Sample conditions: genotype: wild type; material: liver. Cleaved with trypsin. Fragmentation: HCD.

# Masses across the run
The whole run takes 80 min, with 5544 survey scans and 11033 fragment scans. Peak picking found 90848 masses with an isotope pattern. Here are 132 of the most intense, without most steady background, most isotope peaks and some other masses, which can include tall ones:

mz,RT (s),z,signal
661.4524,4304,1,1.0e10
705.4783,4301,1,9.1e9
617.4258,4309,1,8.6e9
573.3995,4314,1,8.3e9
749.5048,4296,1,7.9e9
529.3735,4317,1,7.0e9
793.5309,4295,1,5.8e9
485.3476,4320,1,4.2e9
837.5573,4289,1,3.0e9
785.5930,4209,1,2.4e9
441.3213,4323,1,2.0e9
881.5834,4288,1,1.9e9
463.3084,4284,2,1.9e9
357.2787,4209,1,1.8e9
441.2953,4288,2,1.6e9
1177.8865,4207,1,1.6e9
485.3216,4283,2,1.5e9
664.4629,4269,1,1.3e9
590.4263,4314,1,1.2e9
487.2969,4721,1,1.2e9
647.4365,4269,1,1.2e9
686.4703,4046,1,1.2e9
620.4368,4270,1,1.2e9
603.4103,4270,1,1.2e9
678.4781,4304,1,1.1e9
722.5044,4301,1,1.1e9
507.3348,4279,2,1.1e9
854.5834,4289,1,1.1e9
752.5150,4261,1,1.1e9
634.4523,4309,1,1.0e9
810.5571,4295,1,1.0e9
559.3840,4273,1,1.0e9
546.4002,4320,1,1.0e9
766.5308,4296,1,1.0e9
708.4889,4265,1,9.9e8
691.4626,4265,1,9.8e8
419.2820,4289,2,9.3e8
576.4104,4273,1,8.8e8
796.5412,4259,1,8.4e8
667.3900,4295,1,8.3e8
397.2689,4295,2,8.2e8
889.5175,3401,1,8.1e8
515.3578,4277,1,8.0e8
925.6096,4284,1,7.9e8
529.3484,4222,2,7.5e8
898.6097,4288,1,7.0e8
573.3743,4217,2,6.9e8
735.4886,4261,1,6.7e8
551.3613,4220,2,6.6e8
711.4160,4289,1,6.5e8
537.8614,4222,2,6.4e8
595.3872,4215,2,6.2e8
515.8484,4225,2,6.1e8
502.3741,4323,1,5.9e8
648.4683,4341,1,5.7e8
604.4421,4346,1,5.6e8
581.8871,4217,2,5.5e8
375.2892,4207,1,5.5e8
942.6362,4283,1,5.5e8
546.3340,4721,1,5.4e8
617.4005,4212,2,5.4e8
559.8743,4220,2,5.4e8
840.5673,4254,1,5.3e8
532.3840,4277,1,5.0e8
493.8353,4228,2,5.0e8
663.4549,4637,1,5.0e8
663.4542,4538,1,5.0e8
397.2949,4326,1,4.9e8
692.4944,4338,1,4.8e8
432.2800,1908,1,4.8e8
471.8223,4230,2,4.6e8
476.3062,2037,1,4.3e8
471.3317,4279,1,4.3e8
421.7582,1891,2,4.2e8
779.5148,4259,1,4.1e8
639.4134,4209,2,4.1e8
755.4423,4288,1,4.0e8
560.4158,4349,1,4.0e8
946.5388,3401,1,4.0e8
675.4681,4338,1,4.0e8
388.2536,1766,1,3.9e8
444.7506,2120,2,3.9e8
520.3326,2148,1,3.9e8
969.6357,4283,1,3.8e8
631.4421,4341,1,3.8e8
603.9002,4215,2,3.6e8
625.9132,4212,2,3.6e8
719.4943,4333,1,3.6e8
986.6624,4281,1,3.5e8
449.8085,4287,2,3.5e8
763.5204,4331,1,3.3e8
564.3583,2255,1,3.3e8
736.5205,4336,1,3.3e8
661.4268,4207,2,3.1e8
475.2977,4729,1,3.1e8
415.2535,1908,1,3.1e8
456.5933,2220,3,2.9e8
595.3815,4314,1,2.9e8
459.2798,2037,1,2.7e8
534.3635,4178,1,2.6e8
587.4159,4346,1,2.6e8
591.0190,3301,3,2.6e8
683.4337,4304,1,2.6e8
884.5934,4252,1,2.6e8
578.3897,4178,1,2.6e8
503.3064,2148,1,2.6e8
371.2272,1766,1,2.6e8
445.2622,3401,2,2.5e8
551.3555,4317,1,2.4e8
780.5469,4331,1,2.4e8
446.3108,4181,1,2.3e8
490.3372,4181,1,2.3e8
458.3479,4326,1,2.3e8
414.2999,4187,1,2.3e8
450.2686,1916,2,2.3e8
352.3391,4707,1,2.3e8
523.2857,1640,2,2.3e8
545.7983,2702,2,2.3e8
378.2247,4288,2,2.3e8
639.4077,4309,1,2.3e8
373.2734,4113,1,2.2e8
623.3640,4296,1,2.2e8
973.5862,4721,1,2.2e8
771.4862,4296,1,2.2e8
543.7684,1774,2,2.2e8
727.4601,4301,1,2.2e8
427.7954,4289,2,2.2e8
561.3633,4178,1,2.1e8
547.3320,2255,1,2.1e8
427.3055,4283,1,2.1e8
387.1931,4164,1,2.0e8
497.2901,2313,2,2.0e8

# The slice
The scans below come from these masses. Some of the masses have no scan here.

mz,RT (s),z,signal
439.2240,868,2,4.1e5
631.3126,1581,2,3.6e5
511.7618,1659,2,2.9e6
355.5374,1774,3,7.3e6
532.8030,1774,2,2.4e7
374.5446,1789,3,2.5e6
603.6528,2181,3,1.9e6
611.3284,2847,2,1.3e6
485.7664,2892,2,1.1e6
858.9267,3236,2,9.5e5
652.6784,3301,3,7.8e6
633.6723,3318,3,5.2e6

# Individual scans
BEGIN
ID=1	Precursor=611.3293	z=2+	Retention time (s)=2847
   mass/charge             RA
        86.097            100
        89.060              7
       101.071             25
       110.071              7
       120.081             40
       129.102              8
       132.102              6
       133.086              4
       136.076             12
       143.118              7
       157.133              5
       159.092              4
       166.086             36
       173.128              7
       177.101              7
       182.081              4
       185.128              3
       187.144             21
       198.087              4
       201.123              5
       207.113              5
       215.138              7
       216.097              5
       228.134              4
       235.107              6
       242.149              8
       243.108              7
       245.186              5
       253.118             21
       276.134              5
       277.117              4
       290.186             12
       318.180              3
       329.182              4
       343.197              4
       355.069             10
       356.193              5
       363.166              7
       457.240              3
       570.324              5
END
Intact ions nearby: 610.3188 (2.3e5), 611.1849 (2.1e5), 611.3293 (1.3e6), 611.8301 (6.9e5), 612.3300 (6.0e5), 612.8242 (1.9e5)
Match: TIQNLASIQSF, probability 99%
Identified fragments: L/I immonium = 86.097, Q immonium = 101.071, F immonium = 120.081, internal LA-28 = 157.133, y1 = 166.086, internal SI-28 = 173.128, internal LA = 185.128, a2 = 187.144, internal QS-18 = 198.087, internal SI = 201.123, b2 = 215.138, internal QS = 216.097, internal NL = 228.134, y2-18 = 235.107, internal IQ = 242.149, internal QN = 243.108, y2 = 253.118, internal SIQ = 329.182, b3 = 343.197, internal IQN = 356.193, y3-18 = 363.166, b4 = 457.240, b5 = 570.324

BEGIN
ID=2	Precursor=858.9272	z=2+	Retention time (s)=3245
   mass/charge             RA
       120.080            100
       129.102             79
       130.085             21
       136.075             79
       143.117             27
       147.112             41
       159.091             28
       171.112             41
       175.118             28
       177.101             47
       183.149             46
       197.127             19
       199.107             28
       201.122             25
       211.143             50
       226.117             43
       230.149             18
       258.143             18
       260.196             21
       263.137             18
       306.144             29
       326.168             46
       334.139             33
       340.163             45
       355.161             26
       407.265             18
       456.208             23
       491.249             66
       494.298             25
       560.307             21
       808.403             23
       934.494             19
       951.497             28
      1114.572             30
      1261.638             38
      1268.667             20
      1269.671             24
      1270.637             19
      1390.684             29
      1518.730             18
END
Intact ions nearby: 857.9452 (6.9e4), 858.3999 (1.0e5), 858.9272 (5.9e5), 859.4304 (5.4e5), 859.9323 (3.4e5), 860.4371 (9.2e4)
Match: TPQEFYQDTLSFLK, probability 99%
Identified fragments: F immonium = 120.080, y1-18 = 129.102, y1-17 = 130.085, Y immonium = 136.075, y1 = 147.112, a2 = 171.112, b2 = 199.107, internal LS = 201.122, internal PQ = 226.117, y2 = 260.196, internal PQE = 355.161, y3 = 407.265, b4 = 456.208, y4 = 494.298, y13^2 = 808.403, y8-17 = 934.494, y8 = 951.497, y9 = 1114.572, y10 = 1261.638, y11 = 1390.684, y12 = 1518.730

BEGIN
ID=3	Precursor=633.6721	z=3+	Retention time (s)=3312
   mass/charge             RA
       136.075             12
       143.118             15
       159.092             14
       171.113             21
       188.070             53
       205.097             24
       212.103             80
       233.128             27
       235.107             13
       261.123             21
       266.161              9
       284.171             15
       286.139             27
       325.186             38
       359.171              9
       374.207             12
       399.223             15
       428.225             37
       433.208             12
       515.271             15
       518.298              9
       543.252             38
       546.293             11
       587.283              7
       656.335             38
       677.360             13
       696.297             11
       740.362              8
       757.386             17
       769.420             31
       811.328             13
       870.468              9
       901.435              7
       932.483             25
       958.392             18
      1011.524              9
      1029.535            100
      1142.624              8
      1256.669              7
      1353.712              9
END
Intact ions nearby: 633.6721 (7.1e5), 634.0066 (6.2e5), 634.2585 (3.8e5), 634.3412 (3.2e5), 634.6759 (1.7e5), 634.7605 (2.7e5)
Match: LGLDFPNLPYLIDGSHK, probability 99%
Identified fragments: Y immonium = 136.075, a2 = 143.118, b2 = 171.113, internal PN = 212.103, internal PY-28 = 233.128, internal PY = 261.123, y2-18 = 266.161, y2 = 284.171, internal GLD = 286.139, internal PNL = 325.186, internal FPN = 359.171, internal LPY = 374.207, b4 = 399.223, y4 = 428.225, internal GLDF = 433.208, y9^2 = 515.271, a5 = 518.298, y5 = 543.252, b5 = 546.293, y6 = 656.335, y12^2 = 677.360, b7-17 = 740.362, b7 = 757.386, y7 = 769.420, b8 = 870.468, y8 = 932.483, y9-18 = 1011.524, y9 = 1029.535, y10 = 1142.624, y11 = 1256.669, y12 = 1353.712

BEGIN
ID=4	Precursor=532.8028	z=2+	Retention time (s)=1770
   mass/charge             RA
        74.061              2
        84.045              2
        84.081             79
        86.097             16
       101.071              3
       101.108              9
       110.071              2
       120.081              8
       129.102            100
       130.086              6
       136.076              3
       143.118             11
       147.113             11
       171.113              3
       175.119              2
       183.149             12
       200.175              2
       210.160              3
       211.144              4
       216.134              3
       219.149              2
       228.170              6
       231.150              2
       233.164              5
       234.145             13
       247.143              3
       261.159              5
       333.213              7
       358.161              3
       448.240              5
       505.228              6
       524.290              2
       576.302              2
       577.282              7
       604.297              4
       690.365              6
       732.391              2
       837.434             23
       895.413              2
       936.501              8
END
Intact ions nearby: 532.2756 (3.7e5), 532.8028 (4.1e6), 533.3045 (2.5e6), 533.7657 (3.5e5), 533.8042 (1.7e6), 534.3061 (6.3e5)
Match: KVFIEDVSK, probability 99%
Identified fragments: E-18 immonium = 84.045, K-17 immonium = 84.081, L/I immonium = 86.097, a1 = 101.108, F immonium = 120.081, y1-18 = 129.102, y1-17 = 130.086, y1 = 147.113, a2 = 200.175, b2-18 = 210.160, b2-17 = 211.144, y2-18 = 216.134, b2 = 228.170, y2 = 234.145, y3 = 333.213, internal IED = 358.161, y4 = 448.240, internal FIED = 505.228, parent-17^2 = 524.290, y5 = 577.282, y6 = 690.365, b6 = 732.391, y7 = 837.434, y8 = 936.501

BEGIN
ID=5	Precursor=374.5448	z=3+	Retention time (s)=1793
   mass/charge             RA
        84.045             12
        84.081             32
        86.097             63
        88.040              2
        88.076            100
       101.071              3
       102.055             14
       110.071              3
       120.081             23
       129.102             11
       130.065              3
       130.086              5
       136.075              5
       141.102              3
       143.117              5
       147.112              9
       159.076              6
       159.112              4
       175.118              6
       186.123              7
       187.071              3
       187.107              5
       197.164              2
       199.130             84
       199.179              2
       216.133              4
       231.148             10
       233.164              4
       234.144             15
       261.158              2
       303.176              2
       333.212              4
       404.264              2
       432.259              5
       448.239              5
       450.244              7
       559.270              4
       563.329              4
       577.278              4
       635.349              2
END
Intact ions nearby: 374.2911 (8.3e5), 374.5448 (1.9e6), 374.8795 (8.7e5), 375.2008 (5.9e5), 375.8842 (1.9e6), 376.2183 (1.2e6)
Compared with scan 4, this peptide measures about 57.02 Da heavier. Recurring here: that scan's y1, y2, y3, y4 and y5.
Match: [+57.0215]-KVFIEDVSK, probability 85%; or something else, probability 15%
Identified fragments: E-18 immonium = 84.045, K-17 immonium = 84.081, L/I immonium = 86.097, D immonium = 88.040, E immonium = 102.055, F immonium = 120.081, y1-18 = 129.102, y1-17 = 130.086, y1 = 147.112, b1 = 186.123, y2-18 = 216.133, y2 = 234.144, y3 = 333.212, a3 = 404.264, b3 = 432.259, y4 = 448.239, y5-18 = 559.270, y5 = 577.278

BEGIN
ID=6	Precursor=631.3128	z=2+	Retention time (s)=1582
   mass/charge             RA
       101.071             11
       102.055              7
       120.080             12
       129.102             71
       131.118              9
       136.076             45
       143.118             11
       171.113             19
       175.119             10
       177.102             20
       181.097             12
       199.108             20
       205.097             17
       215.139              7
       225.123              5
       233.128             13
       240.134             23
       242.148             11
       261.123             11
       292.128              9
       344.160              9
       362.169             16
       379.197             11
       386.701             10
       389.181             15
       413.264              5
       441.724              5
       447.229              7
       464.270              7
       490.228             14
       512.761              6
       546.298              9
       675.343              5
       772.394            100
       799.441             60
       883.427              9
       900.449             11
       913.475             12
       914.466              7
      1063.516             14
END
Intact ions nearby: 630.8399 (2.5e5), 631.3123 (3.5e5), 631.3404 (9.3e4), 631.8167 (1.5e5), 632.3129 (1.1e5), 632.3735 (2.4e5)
Match: TPYQPEVSQGR, probability 99%
Identified fragments: Q immonium = 101.071, E immonium = 102.055, Y immonium = 136.076, a2 = 171.113, y1 = 175.119, b2-18 = 181.097, b2 = 199.108, internal PY-28 = 233.128, internal PY = 261.123, internal YQ = 292.128, b3-18 = 344.160, b3 = 362.169, y7^2 = 386.701, internal PYQ = 389.181, y8-18^2 = 441.724, y4 = 447.229, b4 = 490.228, y5 = 546.298, y6 = 675.343, y7 = 772.394, y8-17 = 883.427, y8 = 900.449, y9 = 1063.516

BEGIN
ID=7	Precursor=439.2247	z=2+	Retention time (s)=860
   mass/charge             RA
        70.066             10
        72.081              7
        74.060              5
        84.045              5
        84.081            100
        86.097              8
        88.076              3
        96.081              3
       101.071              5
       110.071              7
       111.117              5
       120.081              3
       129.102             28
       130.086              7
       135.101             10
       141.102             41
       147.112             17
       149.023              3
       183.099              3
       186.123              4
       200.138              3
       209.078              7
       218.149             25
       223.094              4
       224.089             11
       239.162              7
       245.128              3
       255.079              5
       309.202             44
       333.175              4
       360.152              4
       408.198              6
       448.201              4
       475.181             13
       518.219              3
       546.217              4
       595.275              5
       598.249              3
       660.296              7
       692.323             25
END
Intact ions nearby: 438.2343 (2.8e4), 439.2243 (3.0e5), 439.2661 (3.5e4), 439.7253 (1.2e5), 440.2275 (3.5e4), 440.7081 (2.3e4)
Match: [+57.0215]-KPFDDAK, probability 85%; or something else, probability 15%
Identified fragments: P immonium = 70.066, K-17 immonium = 84.081, F immonium = 120.081, y1-18 = 129.102, y1-17 = 130.086, y1 = 147.112, b1 = 186.123, y2-18 = 200.138, y2 = 218.149, y3 = 333.175, internal PFD = 360.152, y4 = 448.201, internal PFDD = 475.181, internal PFDDA = 546.217, y5 = 595.275, b5 = 660.296, y6 = 692.323

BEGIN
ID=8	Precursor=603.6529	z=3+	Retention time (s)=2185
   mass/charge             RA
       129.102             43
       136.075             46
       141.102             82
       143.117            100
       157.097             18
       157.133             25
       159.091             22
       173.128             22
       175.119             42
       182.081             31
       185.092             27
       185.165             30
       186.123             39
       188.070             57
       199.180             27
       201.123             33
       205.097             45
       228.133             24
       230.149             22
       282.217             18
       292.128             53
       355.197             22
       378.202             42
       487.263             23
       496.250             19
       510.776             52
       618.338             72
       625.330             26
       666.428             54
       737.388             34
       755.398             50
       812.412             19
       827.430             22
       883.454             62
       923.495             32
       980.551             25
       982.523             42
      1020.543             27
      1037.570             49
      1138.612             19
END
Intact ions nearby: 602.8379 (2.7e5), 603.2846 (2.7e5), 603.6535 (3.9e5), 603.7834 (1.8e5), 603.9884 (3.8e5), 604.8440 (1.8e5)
Match: [+57.0215]-KDLEQGVVGAHGLLC[+57.0215]R, probability 30%; or something else, probability 70%
Identified fragments: y1 = 175.119, b1 = 186.123, internal VGA = 228.133, y6^2 = 378.202, y5 = 618.338, y12-17^2 = 625.330, y6 = 755.398, y15^2 = 812.412, b7 = 827.430, y8 = 883.454, y9 = 982.523, y11 = 1138.612

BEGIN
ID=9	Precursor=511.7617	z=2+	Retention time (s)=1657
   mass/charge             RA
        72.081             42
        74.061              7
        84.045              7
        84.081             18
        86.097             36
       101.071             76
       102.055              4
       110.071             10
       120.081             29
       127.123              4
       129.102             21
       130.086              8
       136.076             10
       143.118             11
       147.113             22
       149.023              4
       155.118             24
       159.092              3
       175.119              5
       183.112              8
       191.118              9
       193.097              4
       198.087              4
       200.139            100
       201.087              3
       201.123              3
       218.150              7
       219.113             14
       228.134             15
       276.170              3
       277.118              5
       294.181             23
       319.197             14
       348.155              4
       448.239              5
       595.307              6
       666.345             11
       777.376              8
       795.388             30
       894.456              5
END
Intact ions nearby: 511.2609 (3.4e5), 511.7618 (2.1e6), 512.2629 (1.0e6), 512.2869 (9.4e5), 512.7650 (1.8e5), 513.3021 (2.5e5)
Match: [+57.0215]-AVEAFETAK, probability 85%; or something else, probability 15%
Identified fragments: V immonium = 72.081, T immonium = 74.061, E-18 immonium = 84.045, K-17 immonium = 84.081, a1 = 101.071, E immonium = 102.055, F immonium = 120.081, y1-18 = 129.102, y1-17 = 130.086, y1 = 147.113, internal AF-28 = 191.118, a2 = 200.139, internal EA = 201.087, y2-17 = 201.123, y2 = 218.150, internal AF = 219.113, b2 = 228.134, internal FE = 277.118, y3 = 319.197, internal EAF = 348.155, y4 = 448.239, y5 = 595.307, y6 = 666.345, y7-18 = 777.376, y7 = 795.388, y8 = 894.456

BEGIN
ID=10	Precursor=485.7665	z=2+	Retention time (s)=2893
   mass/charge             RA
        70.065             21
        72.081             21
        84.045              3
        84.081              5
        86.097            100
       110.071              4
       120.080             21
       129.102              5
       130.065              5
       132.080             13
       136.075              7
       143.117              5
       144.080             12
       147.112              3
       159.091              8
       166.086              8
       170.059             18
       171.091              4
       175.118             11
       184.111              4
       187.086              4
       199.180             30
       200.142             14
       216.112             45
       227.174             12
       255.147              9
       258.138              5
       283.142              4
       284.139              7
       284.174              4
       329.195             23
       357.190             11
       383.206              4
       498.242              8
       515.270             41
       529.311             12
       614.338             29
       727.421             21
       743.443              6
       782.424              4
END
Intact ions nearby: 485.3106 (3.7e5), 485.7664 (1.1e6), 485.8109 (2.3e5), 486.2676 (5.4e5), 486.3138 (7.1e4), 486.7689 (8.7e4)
Match: [+57.0215]-WLVPGWR, probability 90%
Identified fragments: P immonium = 70.065, V immonium = 72.081, L/I immonium = 86.097, W immonium = 159.091, y1 = 175.118, a1 = 216.112, y4^2 = 258.138, a2 = 329.195, b2 = 357.190, y4-17 = 498.242, y4 = 515.270, y5 = 614.338, y6 = 727.421

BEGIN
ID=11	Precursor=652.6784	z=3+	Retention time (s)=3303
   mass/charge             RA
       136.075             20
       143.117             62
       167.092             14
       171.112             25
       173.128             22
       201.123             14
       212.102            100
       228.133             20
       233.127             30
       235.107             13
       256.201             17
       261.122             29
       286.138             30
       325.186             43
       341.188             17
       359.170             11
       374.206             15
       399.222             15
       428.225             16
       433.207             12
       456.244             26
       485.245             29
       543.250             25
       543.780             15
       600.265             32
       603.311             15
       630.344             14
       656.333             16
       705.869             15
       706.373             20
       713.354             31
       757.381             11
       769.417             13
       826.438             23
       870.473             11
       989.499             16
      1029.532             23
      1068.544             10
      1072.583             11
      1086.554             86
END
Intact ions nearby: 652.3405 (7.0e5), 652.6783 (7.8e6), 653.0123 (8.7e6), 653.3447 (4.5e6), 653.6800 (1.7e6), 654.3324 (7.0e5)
Compared with scan 3, the neutral mass is about 57.02 Da heavier. Shared peaks include that scan's b2, b4, b7 and b8. Moved by the same mass: scan 3's y2 to 341.188, y4 to 485.245, y5 to 600.265, y6 to 713.354, y7 to 826.438.
Match: LGLDFPNLPYLIDGSH[+57.0215]K, probability 70%; or something else, probability 30%
Identified fragments: Y immonium = 136.075, a2 = 143.117, b2 = 171.112, internal PN = 212.102, internal NL = 228.133, internal PY-28 = 233.127, a3 = 256.201, internal PY = 261.122, internal GLD = 286.138, internal PNL = 325.186, y2 = 341.188, internal FPN = 359.170, internal LPY = 374.206, b4 = 399.222, y3 = 428.225, internal GLDF = 433.207, y4 = 485.245, y9^2 = 543.780, y5 = 600.265, y12^2 = 705.869, y12^2 isotope = 706.373, y6 = 713.354, b7 = 757.381, y7 = 826.438, b8 = 870.473, y8 = 989.499, y9-18 = 1068.544, y9 = 1086.554

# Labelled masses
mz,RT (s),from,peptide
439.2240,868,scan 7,[+57.0215]-KPFDDAK
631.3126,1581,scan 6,TPYQPEVSQGR
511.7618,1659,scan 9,[+57.0215]-AVEAFETAK
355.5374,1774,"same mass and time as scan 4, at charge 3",KVFIEDVSK
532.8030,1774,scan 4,KVFIEDVSK
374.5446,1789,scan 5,[+57.0215]-KVFIEDVSK
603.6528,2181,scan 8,[+57.0215]-KDLEQGVVGAHGLLC[+57.0215]R (only a guess)
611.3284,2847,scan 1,TIQNLASIQSF
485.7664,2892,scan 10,[+57.0215]-WLVPGWR
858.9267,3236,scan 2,TPQEFYQDTLSFLK
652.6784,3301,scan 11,LGLDFPNLPYLIDGSH[+57.0215]K (uncertain)
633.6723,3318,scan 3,LGLDFPNLPYLIDGSHK